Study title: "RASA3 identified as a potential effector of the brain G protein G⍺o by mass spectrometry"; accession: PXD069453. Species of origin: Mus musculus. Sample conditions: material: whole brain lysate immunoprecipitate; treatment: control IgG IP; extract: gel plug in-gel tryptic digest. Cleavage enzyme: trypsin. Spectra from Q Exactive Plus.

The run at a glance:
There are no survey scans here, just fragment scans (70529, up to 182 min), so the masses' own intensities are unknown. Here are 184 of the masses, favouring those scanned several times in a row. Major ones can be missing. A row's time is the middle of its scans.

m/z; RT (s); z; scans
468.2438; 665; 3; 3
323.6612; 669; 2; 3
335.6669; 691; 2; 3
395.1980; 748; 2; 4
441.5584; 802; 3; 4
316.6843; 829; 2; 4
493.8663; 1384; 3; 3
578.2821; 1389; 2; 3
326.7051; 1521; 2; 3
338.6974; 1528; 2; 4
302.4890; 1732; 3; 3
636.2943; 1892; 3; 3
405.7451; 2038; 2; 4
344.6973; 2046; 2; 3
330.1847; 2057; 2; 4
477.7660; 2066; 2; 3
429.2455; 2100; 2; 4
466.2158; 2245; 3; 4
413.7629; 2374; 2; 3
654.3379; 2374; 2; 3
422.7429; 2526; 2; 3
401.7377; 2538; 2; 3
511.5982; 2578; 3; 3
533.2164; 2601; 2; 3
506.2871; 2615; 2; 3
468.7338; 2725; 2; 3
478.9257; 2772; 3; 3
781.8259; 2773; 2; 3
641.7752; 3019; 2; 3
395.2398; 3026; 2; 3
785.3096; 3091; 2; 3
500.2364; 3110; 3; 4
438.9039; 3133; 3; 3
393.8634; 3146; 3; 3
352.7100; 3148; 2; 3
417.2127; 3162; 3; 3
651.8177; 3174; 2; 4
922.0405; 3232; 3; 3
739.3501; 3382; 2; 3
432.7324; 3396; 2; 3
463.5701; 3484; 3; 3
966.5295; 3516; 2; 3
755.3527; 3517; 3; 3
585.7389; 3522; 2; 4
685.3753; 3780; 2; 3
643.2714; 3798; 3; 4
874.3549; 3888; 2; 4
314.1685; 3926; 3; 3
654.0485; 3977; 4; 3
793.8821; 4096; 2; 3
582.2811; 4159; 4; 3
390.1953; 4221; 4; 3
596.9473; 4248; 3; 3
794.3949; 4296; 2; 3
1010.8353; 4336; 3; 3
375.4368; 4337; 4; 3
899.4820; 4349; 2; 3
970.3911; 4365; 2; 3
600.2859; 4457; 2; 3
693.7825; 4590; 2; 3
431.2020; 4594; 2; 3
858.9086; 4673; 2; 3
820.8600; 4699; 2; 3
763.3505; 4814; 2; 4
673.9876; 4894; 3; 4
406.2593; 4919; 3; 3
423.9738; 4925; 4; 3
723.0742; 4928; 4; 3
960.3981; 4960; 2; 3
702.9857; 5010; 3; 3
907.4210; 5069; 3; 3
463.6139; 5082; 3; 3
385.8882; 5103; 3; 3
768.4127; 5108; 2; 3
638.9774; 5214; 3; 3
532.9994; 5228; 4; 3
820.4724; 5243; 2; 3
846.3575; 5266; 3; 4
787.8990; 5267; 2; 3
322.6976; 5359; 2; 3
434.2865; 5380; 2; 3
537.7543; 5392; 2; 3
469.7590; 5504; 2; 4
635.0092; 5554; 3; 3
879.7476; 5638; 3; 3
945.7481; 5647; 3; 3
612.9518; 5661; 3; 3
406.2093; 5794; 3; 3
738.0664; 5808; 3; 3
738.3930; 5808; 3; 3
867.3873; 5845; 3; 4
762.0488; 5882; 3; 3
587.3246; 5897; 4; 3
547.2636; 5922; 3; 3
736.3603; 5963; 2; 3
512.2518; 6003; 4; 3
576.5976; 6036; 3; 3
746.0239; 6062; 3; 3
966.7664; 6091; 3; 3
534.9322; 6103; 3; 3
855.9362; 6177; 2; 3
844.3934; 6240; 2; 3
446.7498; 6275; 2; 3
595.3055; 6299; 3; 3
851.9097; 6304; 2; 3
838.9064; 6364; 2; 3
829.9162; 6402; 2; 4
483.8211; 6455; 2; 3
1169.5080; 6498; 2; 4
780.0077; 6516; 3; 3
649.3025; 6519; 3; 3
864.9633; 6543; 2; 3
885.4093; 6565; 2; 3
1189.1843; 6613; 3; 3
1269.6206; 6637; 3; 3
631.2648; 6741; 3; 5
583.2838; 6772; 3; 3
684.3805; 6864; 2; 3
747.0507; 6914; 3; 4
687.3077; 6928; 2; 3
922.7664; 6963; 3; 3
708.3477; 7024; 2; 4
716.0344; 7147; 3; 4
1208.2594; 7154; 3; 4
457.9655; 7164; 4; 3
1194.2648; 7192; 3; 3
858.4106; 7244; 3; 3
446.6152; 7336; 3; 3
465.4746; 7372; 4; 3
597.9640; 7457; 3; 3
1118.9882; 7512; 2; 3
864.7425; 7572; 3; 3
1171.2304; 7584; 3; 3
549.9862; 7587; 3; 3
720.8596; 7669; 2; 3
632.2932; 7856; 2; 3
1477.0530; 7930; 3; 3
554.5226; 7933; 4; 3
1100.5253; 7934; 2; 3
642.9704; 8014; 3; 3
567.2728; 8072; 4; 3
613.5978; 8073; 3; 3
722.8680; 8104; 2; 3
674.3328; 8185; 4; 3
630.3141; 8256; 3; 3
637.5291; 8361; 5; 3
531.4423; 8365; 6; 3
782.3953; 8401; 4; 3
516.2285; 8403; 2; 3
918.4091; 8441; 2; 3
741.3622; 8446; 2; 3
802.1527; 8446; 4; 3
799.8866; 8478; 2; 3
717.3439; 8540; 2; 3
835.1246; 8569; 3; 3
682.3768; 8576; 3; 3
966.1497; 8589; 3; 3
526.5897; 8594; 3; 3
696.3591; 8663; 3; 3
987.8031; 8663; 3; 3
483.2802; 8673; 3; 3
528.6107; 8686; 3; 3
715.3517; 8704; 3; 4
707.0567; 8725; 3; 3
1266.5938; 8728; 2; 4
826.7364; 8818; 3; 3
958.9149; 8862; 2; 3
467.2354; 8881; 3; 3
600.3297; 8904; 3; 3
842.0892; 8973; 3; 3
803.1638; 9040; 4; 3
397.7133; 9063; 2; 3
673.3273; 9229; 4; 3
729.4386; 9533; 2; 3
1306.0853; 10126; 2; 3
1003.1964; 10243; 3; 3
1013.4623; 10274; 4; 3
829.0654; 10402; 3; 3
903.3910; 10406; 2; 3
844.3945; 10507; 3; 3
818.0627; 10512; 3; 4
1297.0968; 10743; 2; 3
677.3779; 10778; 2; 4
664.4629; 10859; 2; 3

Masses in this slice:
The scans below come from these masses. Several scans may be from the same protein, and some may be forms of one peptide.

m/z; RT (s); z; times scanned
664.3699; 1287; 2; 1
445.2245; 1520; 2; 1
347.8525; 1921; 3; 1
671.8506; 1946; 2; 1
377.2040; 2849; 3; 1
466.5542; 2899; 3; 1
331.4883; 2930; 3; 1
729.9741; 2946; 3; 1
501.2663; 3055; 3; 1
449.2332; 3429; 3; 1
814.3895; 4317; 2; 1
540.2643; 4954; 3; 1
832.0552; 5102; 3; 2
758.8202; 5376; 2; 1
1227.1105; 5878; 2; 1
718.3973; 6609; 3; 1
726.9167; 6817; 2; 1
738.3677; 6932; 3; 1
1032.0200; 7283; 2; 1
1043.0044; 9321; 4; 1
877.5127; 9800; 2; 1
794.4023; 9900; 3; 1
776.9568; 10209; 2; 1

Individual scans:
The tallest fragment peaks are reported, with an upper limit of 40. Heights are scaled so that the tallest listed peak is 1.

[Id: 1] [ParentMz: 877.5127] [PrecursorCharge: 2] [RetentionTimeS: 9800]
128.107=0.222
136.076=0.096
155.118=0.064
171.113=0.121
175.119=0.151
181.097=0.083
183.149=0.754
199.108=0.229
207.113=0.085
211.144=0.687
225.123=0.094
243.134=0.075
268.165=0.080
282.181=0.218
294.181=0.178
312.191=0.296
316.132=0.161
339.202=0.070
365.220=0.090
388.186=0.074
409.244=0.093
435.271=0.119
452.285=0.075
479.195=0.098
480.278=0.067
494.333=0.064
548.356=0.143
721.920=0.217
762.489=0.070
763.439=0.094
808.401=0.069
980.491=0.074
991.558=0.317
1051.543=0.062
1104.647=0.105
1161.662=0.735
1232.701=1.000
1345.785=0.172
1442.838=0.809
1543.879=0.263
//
Shortlist: {"LPTPIAGLDNTILFLR": "high"}
Peak assignments: 175.119 = y1; 435.271 = y3; 548.356 = y4; 762.489 = y6; 991.558 = y8; 1104.647 = y9; 1161.662 = y10; 1232.701 = y11; 1345.785 = y12; 1442.838 = y13; 721.920 = y13++; 1543.879 = y14; 211.144 = b2; 312.191 = b3; 409.244 = b4; 763.439 = y14-H2O++; 294.181 = b3-H2O; 183.149 = a2; 171.113 = GL internal; 181.097 = PT-H2O internal; 199.108 = PT internal; 282.181 = PIA internal; 339.202 = PIAG internal; 452.285 = PIAGL internal; 480.278 = PTPIA internal

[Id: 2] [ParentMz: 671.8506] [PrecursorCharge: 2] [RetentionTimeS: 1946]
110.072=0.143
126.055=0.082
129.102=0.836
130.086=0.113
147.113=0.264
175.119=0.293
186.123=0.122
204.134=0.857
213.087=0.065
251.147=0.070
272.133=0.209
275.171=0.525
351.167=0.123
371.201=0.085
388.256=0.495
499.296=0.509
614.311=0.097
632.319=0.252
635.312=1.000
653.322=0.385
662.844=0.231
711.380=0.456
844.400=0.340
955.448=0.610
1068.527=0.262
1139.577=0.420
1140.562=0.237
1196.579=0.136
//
Shortlist: {"RDVKPDEDLAGK": "high"}
Peak assignments: 147.113 = y1; 204.134 = y2; 275.171 = y3; 388.256 = y4; 632.319 = y6; 844.400 = y8; 272.133 = b2; 371.201 = b3; 499.296 = b4; 711.380 = b6; 955.448 = b8; 1068.527 = b9; 1139.577 = b10; 1196.579 = b11; 129.102 = y1-H2O; 130.086 = y1-NH3; 186.123 = y2-H2O; 614.311 = y6-H2O; 662.844 = parent-H2O++; 213.087 = PD internal

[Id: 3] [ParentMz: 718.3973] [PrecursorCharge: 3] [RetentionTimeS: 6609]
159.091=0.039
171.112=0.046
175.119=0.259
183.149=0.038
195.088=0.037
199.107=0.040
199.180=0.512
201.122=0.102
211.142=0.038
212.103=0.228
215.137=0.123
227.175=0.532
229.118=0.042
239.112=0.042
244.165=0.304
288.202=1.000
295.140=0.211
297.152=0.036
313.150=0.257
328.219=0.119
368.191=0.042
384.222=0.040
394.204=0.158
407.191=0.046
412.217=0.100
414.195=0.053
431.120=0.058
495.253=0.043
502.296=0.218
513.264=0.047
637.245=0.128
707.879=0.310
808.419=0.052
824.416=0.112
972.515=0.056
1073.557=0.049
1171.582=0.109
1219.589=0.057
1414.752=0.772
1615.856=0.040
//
Shortlist: {"IITPNTVPMLTPRPYSQPK": "fairly high"}
Peak assignments: 244.165 = y2; 972.515 = y8; 1073.557 = y9; 1414.752 = y12; 707.879 = y12++; 227.175 = b2; 328.219 = b3; 199.180 = a2; 171.112 = TP-CO internal; 199.107 = TP internal; 201.122 = TV internal; 212.103 = PN internal; 215.137 = IT internal; 295.140 = TPN-H2O internal; 313.150 = TPN internal; 412.217 = PNTV internal; 414.195 = TPNT internal

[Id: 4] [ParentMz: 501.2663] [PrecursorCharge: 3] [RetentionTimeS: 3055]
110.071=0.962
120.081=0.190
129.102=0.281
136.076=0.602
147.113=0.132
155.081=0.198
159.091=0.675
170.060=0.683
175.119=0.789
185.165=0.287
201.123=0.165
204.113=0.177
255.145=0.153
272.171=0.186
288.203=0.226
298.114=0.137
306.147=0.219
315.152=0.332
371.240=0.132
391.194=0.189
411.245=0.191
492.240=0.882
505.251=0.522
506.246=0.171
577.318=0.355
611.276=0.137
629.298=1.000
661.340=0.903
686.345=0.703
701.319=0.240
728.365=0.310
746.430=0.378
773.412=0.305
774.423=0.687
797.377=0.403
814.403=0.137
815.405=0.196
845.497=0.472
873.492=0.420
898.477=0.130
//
Shortlist: {"RFSNVGLVHTSER": "high"}
Peak assignments: 175.119 = y1; 391.194 = y3; 492.240 = y4; 629.298 = y5; 315.152 = y5++; 728.365 = y6; 898.477 = y8; 505.251 = b4; 661.340 = b6; 774.423 = b7; 873.492 = b8; 306.147 = y5-H2O++; 746.430 = a7; 845.497 = a8; 110.071 = Imm-H; 120.081 = Imm-F

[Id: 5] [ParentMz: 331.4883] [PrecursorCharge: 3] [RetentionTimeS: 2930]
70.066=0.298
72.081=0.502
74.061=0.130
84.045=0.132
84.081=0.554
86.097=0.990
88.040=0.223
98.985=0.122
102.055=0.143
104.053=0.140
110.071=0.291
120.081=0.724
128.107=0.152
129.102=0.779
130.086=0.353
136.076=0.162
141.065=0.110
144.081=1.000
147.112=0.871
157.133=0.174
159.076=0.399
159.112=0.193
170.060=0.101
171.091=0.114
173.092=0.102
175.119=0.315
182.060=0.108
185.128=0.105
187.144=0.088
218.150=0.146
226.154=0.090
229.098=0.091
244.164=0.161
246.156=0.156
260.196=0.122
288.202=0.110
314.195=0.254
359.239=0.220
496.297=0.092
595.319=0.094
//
Shortlist: {"DAFM[Oxidation]DHLK": "medium"}
Peak assignments: 147.112 = y1; 74.061 = y1++; 260.196 = y2; 129.102 = y1-H2O; 130.086 = y1-NH3; 595.319 = y5-CH4SO; 88.040 = a1; 159.076 = a2; 84.081 = Imm-K-NH3; 86.097 = Imm-L/I; 104.053 = Imm-M; 110.071 = Imm-H; 120.081 = Imm-F

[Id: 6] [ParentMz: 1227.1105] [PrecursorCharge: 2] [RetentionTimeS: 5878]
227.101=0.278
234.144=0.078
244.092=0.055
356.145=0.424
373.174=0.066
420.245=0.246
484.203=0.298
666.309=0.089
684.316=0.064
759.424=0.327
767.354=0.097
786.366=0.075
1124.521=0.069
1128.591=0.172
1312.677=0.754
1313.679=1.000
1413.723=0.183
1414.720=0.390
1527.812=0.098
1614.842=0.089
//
Shortlist: {"EGGLPEEQSLTPSPSANPEISVSK": "fairly high"}
Peak assignments: 234.144 = y2; 420.245 = y4; 759.424 = y7; 1128.591 = y11; 1312.677 = y13; 1413.723 = y14; 244.092 = b3; 1124.521 = b11-NH3; 356.145 = PEE internal; 484.203 = PEEQ internal; 684.316 = PEEQSL internal; 1313.679 = y13 M+1

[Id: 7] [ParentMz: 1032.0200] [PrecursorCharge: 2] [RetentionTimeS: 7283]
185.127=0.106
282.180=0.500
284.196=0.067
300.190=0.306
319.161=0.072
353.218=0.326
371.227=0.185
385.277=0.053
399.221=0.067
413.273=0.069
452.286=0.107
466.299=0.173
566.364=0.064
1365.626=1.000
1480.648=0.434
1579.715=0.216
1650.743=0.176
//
Shortlist: {"LSVLAVDPSSC[Carbamidomethyl]TSGGSLLGDK": "fairly high"}
Peak assignments: 319.161 = y3; 1365.626 = y14; 1480.648 = y15; 1579.715 = y16; 1650.743 = y17; 300.190 = b3; 413.273 = b4; 282.180 = b3-H2O; 466.299 = b5-H2O; 385.277 = a4; 185.127 = LA internal; 284.196 = VLA internal; 371.227 = SVLA internal; 399.221 = LAVD internal

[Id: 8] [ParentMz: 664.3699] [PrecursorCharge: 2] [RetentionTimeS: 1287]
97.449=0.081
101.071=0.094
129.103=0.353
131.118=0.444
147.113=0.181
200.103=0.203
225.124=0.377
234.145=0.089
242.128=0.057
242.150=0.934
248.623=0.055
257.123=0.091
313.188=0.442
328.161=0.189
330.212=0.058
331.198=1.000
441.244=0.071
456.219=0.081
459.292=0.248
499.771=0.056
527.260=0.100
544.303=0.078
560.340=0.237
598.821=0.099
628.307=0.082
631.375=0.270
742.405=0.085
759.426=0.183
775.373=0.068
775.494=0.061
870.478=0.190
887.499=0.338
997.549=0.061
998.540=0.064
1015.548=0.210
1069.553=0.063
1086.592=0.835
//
Shortlist: {"IQAQQQATKPSK": "high"}
Peak assignments: 147.113 = y1; 234.145 = y2; 331.198 = y3; 459.292 = y4; 560.340 = y5; 631.375 = y6; 759.426 = y7; 887.499 = y8; 1015.548 = y9; 1086.592 = y10; 242.150 = b2; 313.188 = b3; 441.244 = b4; 997.549 = b9; 129.103 = y1-H2O; 742.405 = y7-NH3; 870.478 = y8-NH3; 998.540 = y9-NH3; 499.771 = y9-NH3++; 1069.553 = y10-NH3; 598.821 = y11-H2O++; 225.124 = b2-NH3; 200.103 = QA internal; 257.123 = QQ internal; 328.161 = QAQ internal; 456.219 = QAQQ internal; 101.071 = Imm-Q

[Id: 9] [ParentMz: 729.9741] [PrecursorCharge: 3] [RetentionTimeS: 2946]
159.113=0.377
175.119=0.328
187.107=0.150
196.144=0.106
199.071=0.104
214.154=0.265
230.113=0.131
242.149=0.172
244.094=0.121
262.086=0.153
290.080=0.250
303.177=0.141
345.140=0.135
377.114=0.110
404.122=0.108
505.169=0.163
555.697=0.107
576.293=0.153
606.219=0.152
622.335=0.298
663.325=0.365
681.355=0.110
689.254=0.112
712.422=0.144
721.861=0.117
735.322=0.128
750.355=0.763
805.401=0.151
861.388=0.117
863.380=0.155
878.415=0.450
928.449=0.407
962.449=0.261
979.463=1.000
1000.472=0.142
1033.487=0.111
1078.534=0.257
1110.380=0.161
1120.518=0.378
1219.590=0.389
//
Shortlist: {"C[Carbamidomethyl]ESQTTC[Carbamidomethyl]NEVTQSSC[Carbamidomethyl]IQR": "high"}
Peak assignments: 175.119 = y1; 303.177 = y2; 576.293 = y4; 663.325 = y5; 750.355 = y6; 878.415 = y7; 979.463 = y8; 1078.534 = y9; 290.080 = b2; 377.114 = b3; 505.169 = b4; 606.219 = b5; 1110.380 = b9; 861.388 = y7-NH3; 689.254 = b6-H2O; 262.086 = a2; 214.154 = IQ-CO internal; 230.113 = QT internal; 242.149 = IQ internal; 244.094 = NE internal; 345.140 = ESQ internal; 404.122 = C[Carbamidomethyl]NE internal

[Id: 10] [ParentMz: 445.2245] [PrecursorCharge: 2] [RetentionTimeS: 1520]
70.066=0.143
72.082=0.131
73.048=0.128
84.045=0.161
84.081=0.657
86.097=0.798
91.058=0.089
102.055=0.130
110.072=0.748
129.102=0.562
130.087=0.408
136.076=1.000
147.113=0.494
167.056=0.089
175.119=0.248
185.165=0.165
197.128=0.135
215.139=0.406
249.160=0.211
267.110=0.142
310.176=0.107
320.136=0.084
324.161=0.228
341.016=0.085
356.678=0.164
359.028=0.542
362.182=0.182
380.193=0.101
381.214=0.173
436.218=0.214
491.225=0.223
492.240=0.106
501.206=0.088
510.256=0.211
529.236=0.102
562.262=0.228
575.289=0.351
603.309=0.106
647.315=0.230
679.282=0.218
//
Shortlist: {"ELHEAYK": "high"}
Peak assignments: 147.113 = y1; 310.176 = y2; 381.214 = y3; 510.256 = y4; 647.315 = y5; 324.161 = y5++; 380.193 = b3; 129.102 = y1-H2O; 130.087 = y1-NH3; 492.240 = y4-H2O; 362.182 = b3-H2O; 491.225 = b4-H2O; 562.262 = b5-H2O; 102.055 = a1; 215.139 = a2; 436.218 = parent-H2O++; 267.110 = HE internal; 501.206 = HEAY internal; 84.045 = Imm-E-H2O; 84.081 = Imm-K-NH3; 86.097 = Imm-L/I; 110.072 = Imm-H; 136.076 = Imm-Y

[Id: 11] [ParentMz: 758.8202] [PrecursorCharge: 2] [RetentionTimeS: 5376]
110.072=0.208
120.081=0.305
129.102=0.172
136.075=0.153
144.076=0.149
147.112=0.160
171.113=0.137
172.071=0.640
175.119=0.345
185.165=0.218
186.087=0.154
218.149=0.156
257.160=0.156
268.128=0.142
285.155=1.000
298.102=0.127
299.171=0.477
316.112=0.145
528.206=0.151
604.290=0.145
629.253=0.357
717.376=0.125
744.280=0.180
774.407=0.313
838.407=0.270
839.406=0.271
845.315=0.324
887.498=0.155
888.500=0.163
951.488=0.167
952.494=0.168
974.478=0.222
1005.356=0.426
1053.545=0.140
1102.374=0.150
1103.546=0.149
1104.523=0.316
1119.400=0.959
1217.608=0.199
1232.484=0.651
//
Shortlist: {"NGLLNC[Carbamidomethyl]TDC[Carbamidomethyl]YMR": "high"}
Peak assignments: 175.119 = y1; 629.253 = y4; 744.280 = y5; 1005.356 = y7; 1119.400 = y8; 1232.484 = y9; 172.071 = b2; 285.155 = b3; 1102.374 = y8-NH3; 268.128 = b3-NH3; 144.076 = a2; 257.160 = a3; 136.075 = Imm-Y
Probably co-isolated: IGQLEEQLEQEAK, charge 2, m/z 757.89; its peaks: 147.112 = y1; 171.113 = b2; 218.149 = y2; 299.171 = b3; 604.290 = y5; 717.376 = y6; 974.478 = y8

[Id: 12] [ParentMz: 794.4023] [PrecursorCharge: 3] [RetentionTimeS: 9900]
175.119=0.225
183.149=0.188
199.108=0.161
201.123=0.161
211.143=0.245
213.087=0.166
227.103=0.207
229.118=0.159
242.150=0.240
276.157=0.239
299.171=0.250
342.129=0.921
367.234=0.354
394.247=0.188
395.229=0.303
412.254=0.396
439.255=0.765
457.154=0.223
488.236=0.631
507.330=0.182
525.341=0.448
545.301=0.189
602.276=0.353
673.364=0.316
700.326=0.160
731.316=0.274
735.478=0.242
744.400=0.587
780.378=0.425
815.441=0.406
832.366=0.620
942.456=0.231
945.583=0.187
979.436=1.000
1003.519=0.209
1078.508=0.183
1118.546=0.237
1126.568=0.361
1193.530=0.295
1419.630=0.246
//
Shortlist: unidentified

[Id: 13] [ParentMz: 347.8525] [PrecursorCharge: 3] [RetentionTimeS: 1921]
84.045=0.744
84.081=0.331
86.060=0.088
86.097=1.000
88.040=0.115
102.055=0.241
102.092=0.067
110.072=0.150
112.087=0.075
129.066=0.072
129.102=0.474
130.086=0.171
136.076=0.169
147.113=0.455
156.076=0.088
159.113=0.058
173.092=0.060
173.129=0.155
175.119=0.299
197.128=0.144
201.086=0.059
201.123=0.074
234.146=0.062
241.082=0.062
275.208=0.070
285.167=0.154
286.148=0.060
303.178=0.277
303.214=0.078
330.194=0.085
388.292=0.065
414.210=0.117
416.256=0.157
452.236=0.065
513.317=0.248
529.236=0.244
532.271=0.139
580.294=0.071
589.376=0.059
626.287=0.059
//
Shortlist: {"RQEDPLQR": "high"}
Peak assignments: 175.119 = y1; 303.178 = y2; 513.317 = y4; 285.167 = b2; 414.210 = b3; 529.236 = b4; 626.287 = b5; 286.148 = y2-NH3; 84.045 = Imm-E-H2O; 86.097 = Imm-L/I; 88.040 = Imm-D; 102.055 = Imm-E; 112.087 = Imm-R-NH3

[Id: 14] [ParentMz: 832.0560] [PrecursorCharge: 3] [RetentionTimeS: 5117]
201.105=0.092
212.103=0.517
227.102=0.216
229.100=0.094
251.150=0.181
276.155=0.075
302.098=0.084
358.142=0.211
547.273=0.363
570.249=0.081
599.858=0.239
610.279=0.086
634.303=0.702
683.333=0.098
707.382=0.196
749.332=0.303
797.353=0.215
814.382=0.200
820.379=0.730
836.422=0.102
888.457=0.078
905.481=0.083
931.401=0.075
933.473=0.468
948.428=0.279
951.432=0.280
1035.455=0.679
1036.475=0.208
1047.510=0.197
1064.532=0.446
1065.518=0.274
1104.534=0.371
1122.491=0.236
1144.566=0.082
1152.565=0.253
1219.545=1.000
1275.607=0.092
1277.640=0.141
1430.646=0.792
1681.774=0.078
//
Shortlist: {"MPETNQLHLPNPSSQADSPSSEK": "high"}
Peak assignments: 276.155 = y2; 547.273 = y5; 634.303 = y6; 749.332 = y7; 820.379 = y8; 948.428 = y9; 1035.455 = y10; 1122.491 = y11; 1219.545 = y12; 610.279 = y12++; 1430.646 = y14; 229.100 = b2; 358.142 = b3; 814.382 = b7; 951.432 = b8; 1064.532 = b9; 1275.607 = b11; 931.401 = y9-NH3; 797.353 = b7-NH3; 1047.510 = b9-NH3; 1144.566 = b10-NH3; 201.105 = a2; 212.103 = PN internal; 227.102 = PE internal; 251.150 = LH internal; 570.249 = PETNQ internal; 683.333 = PETNQL internal

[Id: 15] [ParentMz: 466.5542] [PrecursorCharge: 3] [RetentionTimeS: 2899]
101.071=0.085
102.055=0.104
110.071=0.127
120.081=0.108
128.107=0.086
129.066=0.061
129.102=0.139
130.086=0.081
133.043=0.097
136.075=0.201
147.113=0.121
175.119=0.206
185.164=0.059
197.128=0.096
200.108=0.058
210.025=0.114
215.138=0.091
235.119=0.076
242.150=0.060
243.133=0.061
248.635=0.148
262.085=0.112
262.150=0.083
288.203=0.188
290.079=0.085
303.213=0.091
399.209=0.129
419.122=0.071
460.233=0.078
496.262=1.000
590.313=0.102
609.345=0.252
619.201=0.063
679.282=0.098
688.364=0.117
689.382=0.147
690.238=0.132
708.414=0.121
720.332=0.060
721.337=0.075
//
Shortlist: {"C[Carbamidomethyl]EEEAAVLPHSR": "high"}
Peak assignments: 175.119 = y1; 262.150 = y2; 399.209 = y3; 200.108 = y3++; 496.262 = y4; 248.635 = y4++; 609.345 = y5; 708.414 = y6; 290.079 = b2; 419.122 = b3; 619.201 = b5; 690.238 = b6; 133.043 = a1; 262.085 = a2; 235.119 = PH internal; 242.150 = AAV internal; 102.055 = Imm-E; 110.071 = Imm-H

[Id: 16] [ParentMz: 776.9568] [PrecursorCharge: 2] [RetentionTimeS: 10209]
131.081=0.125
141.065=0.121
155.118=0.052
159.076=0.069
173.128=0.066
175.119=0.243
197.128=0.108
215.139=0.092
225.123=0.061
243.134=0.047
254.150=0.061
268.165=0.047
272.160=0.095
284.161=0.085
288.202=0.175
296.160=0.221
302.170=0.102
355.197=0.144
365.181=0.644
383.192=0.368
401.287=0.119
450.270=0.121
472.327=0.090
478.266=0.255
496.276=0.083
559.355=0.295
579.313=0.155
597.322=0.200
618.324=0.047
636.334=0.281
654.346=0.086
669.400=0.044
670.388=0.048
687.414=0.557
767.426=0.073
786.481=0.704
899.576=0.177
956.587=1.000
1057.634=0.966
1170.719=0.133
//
Shortlist: {"[Gln->pyro-Glu]-QIASLTGLVQSALLR": "high"}
Peak assignments: 175.119 = y1; 288.202 = y2; 401.287 = y3; 472.327 = y4; 559.355 = y5; 687.414 = y6; 786.481 = y7; 956.587 = y9; 1057.634 = y10; 1170.719 = y11; 225.123 = b2; 296.160 = b3; 383.192 = b4; 496.276 = b5; 597.322 = b6; 654.346 = b7; 767.426 = b8; 669.400 = y6-H2O; 670.388 = y6-NH3; 365.181 = b4-H2O; 478.266 = b5-H2O; 579.313 = b6-H2O; 636.334 = b7-H2O; 197.128 = a2; 268.165 = a3; 355.197 = a4; 131.081 = AS-CO internal; 141.065 = AS-H2O internal; 159.076 = AS internal; 215.139 = LT internal; 254.150 = IAS-H2O internal; 272.160 = IAS internal; 284.161 = SLT-H2O internal; 302.170 = SLT internal

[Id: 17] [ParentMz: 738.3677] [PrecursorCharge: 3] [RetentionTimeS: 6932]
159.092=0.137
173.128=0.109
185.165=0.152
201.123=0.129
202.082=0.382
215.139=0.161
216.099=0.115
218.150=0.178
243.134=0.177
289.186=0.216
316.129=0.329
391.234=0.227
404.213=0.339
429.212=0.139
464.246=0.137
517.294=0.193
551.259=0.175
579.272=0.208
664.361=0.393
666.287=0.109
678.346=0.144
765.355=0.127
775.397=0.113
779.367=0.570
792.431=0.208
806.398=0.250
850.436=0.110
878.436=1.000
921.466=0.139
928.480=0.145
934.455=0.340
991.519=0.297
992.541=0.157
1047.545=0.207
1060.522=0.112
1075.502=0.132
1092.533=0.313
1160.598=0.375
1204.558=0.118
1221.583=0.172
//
Shortlist: {"LGEHNIDVLEGGEQFIDAEK": "medium"}
Peak assignments: 850.436 = y7; 551.259 = b5; 779.367 = b7; 878.436 = b8; 991.519 = b9; 1075.502 = y10-H2O; 1204.558 = y11-H2O

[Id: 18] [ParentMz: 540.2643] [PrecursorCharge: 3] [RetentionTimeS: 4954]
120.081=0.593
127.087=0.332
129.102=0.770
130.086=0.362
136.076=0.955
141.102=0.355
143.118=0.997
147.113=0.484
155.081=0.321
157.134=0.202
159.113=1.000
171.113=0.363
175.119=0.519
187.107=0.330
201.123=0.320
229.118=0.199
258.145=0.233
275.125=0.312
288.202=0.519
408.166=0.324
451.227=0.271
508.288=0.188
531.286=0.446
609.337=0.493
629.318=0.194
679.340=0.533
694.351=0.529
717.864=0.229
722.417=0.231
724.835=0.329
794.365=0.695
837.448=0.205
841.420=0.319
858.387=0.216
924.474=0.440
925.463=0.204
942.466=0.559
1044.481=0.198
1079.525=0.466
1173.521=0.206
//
Shortlist: {"AVSVEAAERDWEEK": "low"}
Peak assignments: 147.113 = y1; 724.835 = y12++; 171.113 = b2; 258.145 = b3; 129.102 = y1-H2O; 130.086 = y1-NH3; 1044.481 = y8-H2O; 143.118 = a2

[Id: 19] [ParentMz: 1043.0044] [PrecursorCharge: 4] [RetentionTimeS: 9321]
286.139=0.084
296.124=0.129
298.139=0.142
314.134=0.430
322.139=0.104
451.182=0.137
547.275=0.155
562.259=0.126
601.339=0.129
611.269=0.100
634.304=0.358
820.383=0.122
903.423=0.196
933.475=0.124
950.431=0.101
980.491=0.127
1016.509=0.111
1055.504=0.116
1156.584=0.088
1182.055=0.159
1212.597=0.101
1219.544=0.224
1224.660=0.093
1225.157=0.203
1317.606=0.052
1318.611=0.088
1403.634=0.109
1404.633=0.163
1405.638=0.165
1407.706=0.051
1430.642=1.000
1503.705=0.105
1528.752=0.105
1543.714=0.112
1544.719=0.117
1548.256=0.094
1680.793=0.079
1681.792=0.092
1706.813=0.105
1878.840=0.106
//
Shortlist: {"SPEPEATLTFPFLDKMPETNQLHLPNPSSQADSPSSEK via the M+2 peak": "fairly high"}
Peak assignments: 547.275 = y5; 634.304 = y6; 820.383 = y8; 1219.544 = y12; 1430.642 = y14; 1543.714 = y15; 1680.793 = y16; 1182.055 = y22++; 314.134 = b3; 611.269 = b6; 296.124 = b3-H2O; 1055.504 = b10-H2O; 286.139 = a3; 298.139 = PEA internal; 601.339 = PFLDK internal; 1544.719 = y15 M+1; 1681.792 = y16 M+1

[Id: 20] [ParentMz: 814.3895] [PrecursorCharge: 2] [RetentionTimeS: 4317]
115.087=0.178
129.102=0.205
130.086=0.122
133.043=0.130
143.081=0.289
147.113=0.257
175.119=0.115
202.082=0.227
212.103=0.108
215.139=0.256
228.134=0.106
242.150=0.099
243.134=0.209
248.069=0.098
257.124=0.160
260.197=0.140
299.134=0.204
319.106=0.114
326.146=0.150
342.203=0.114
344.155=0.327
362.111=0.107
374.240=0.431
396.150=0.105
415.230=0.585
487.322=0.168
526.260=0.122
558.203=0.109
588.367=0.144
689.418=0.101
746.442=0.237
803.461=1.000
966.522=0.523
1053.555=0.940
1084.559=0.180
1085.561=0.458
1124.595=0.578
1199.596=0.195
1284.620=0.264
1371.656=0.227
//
Shortlist: {"AANSC[Carbamidomethyl]ASYGGTTLNLK": "high"}
Peak assignments: 147.113 = y1; 260.197 = y2; 374.240 = y3; 487.322 = y4; 588.367 = y5; 689.418 = y6; 746.442 = y7; 803.461 = y8; 966.522 = y9; 1053.555 = y10; 1124.595 = y11; 1284.620 = y12; 1371.656 = y13; 143.081 = b2; 257.124 = b3; 344.155 = b4; 129.102 = y1-H2O; 130.086 = y1-NH3; 326.146 = b4-H2O; 115.087 = a2; 202.082 = NS internal; 215.139 = TL internal; 228.134 = LN internal; 248.069 = SC[Carbamidomethyl] internal; 319.106 = SC[Carbamidomethyl]A internal; 362.111 = NSC[Carbamidomethyl] internal; 133.043 = Imm-C(cam)

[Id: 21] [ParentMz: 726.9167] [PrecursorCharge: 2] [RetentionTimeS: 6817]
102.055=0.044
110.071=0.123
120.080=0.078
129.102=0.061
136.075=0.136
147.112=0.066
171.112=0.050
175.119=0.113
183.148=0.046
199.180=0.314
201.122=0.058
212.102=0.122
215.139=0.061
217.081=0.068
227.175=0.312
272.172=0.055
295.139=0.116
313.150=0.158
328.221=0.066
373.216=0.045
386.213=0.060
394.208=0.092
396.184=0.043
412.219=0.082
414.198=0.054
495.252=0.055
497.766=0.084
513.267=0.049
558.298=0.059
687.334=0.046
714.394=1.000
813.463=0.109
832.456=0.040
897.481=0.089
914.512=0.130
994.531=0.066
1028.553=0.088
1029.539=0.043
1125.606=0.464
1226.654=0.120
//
Compared with scan 3, the neutral mass is about 700.35 Da lighter. Shared peaks include scan 3's b2 and b3. Moved by the same mass: scan 3's y12 to 714.394 (y6 here).
Shortlist: {"IITPNTVPMLTPR": "high"}
Peak assignments: 175.119 = y1; 272.172 = y2; 373.216 = y3; 714.394 = y6; 813.463 = y7; 914.512 = y8; 1028.553 = y9; 1125.606 = y10; 1226.654 = y11; 227.175 = b2; 328.221 = b3; 897.481 = y8-NH3; 199.180 = a2; 201.122 = TV internal; 212.102 = PN internal; 215.139 = IT internal; 295.139 = TPN-H2O internal; 313.150 = TPN internal; 412.219 = PNTV internal; 414.198 = TPNT internal

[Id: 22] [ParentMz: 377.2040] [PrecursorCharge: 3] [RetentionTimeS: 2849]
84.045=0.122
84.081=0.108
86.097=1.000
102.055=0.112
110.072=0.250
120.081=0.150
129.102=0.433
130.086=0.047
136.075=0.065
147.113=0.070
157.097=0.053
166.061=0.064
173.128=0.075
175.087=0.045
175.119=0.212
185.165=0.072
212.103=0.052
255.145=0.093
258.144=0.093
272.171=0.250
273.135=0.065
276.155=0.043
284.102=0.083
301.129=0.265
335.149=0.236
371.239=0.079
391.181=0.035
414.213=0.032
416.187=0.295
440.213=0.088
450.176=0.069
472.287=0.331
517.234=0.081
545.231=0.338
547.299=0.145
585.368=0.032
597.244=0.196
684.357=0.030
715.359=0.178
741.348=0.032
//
Shortlist: {"RGSDELTVPR": "high"}
Peak assignments: 175.119 = y1; 272.171 = y2; 371.239 = y3; 472.287 = y4; 585.368 = y5; 416.187 = b4; 545.231 = b5; 255.145 = y2-NH3; 741.348 = b7-H2O; 517.234 = a5; 84.045 = Imm-E-H2O; 86.097 = Imm-L/I; 102.055 = Imm-E

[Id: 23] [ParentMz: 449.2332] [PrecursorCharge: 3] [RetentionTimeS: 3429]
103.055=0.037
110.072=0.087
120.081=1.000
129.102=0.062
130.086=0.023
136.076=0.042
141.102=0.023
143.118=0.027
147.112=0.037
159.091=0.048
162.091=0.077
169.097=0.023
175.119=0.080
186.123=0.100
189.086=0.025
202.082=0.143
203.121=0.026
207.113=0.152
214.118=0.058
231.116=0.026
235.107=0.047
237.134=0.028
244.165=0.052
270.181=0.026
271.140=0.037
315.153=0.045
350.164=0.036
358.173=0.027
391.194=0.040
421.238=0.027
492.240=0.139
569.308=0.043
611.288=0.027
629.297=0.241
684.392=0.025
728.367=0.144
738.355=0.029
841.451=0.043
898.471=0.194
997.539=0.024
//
Compared with scan 4, this peptide measures about 156.10 Da lighter. Recurring here: that scan's y1, y3, y4, y5, y5++, y6 and y8.
Shortlist: {"FSNVGLVHTSER": "high"}
Peak assignments: 175.119 = y1; 391.194 = y3; 492.240 = y4; 629.297 = y5; 315.153 = y5++; 728.367 = y6; 841.451 = y7; 898.471 = y8; 997.539 = y9; 235.107 = b2; 611.288 = y5-H2O; 207.113 = a2; 186.123 = NV-CO internal; 189.086 = TS internal; 202.082 = SN internal; 214.118 = NV internal; 237.134 = VH internal; 270.181 = VGL internal; 271.140 = NVG internal; 358.173 = SNVG internal; 110.072 = Imm-H; 120.081 = Imm-F

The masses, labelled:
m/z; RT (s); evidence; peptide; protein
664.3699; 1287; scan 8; IQAQQQATKPSK; Srcin1
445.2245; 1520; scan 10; ELHEAYK; Limch1
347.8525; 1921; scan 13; RQEDPLQR; Srcin1
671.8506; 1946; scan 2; RDVKPDEDLAGK; Srcin1
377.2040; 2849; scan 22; RGSDELTVPR; Srcin1
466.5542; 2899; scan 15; C[Carbamidomethyl]EEEAAVLPHSR; Limch1
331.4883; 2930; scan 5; DAFM[Oxidation]DHLK (uncertain); Srcin1, if the peptide is right
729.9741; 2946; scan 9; C[Carbamidomethyl]ESQTTC[Carbamidomethyl]NEVTQSSC[Carbamidomethyl]IQR; Ank2
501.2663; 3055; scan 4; RFSNVGLVHTSER; Srcin1
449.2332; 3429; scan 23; FSNVGLVHTSER; Srcin1
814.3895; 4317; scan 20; AANSC[Carbamidomethyl]ASYGGTTLNLK; Limch1
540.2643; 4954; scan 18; AVSVEAAERDWEEK (uncertain); Srcin1, if the peptide is right
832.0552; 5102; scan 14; MPETNQLHLPNPSSQADSPSSEK; Limch1
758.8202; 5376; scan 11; NGLLNC[Carbamidomethyl]TDC[Carbamidomethyl]YMR; Limch1
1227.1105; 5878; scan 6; EGGLPEEQSLTPSPSANPEISVSK; Limch1
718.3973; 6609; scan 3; IITPNTVPMLTPRPYSQPK; Limch1
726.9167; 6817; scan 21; IITPNTVPMLTPR; Limch1
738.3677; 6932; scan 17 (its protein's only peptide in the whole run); LGEHNIDVLEGGEQFIDAEK (uncertain); RIKEN cDNA 1810009J06 gene (Q9CPN7), if the peptide is right (rests on one peptide)
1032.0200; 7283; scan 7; LSVLAVDPSSC[Carbamidomethyl]TSGGSLLGDK; Mmaa
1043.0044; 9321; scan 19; SPEPEATLTFPFLDKMPETNQLHLPNPSSQADSPSSEK via the M+2 peak; Limch1
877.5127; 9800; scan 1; LPTPIAGLDNTILFLR; Limch1
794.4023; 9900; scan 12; not assigned; -
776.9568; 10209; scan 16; [Gln->pyro-Glu]-QIASLTGLVQSALLR; Srcin1

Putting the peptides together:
- Scans 1, 3, 6, 10, 11, 14, 15, 19, 20 and 21: 10 peptides of LIM and calponin homology domains-containing protein 1 (Limch1, Q3UH68). These scans cover residues 72-87, 136-151, 333-344, 425-431, 527-545, 719-756, 889-912 and 1036-1047 of its 1057 residues.
- Scans 2, 4, 8, 13, 16, 22 and 23: 7 peptides of SRC kinase signaling inhibitor 1 (Srcin1, Q9QWI6). These scans cover residues 77-89, 440-451, 642-656, 770-777, 1052-1061 and 1201-1212 of its 1250 residues. Scans 5 and 18 may belong here too.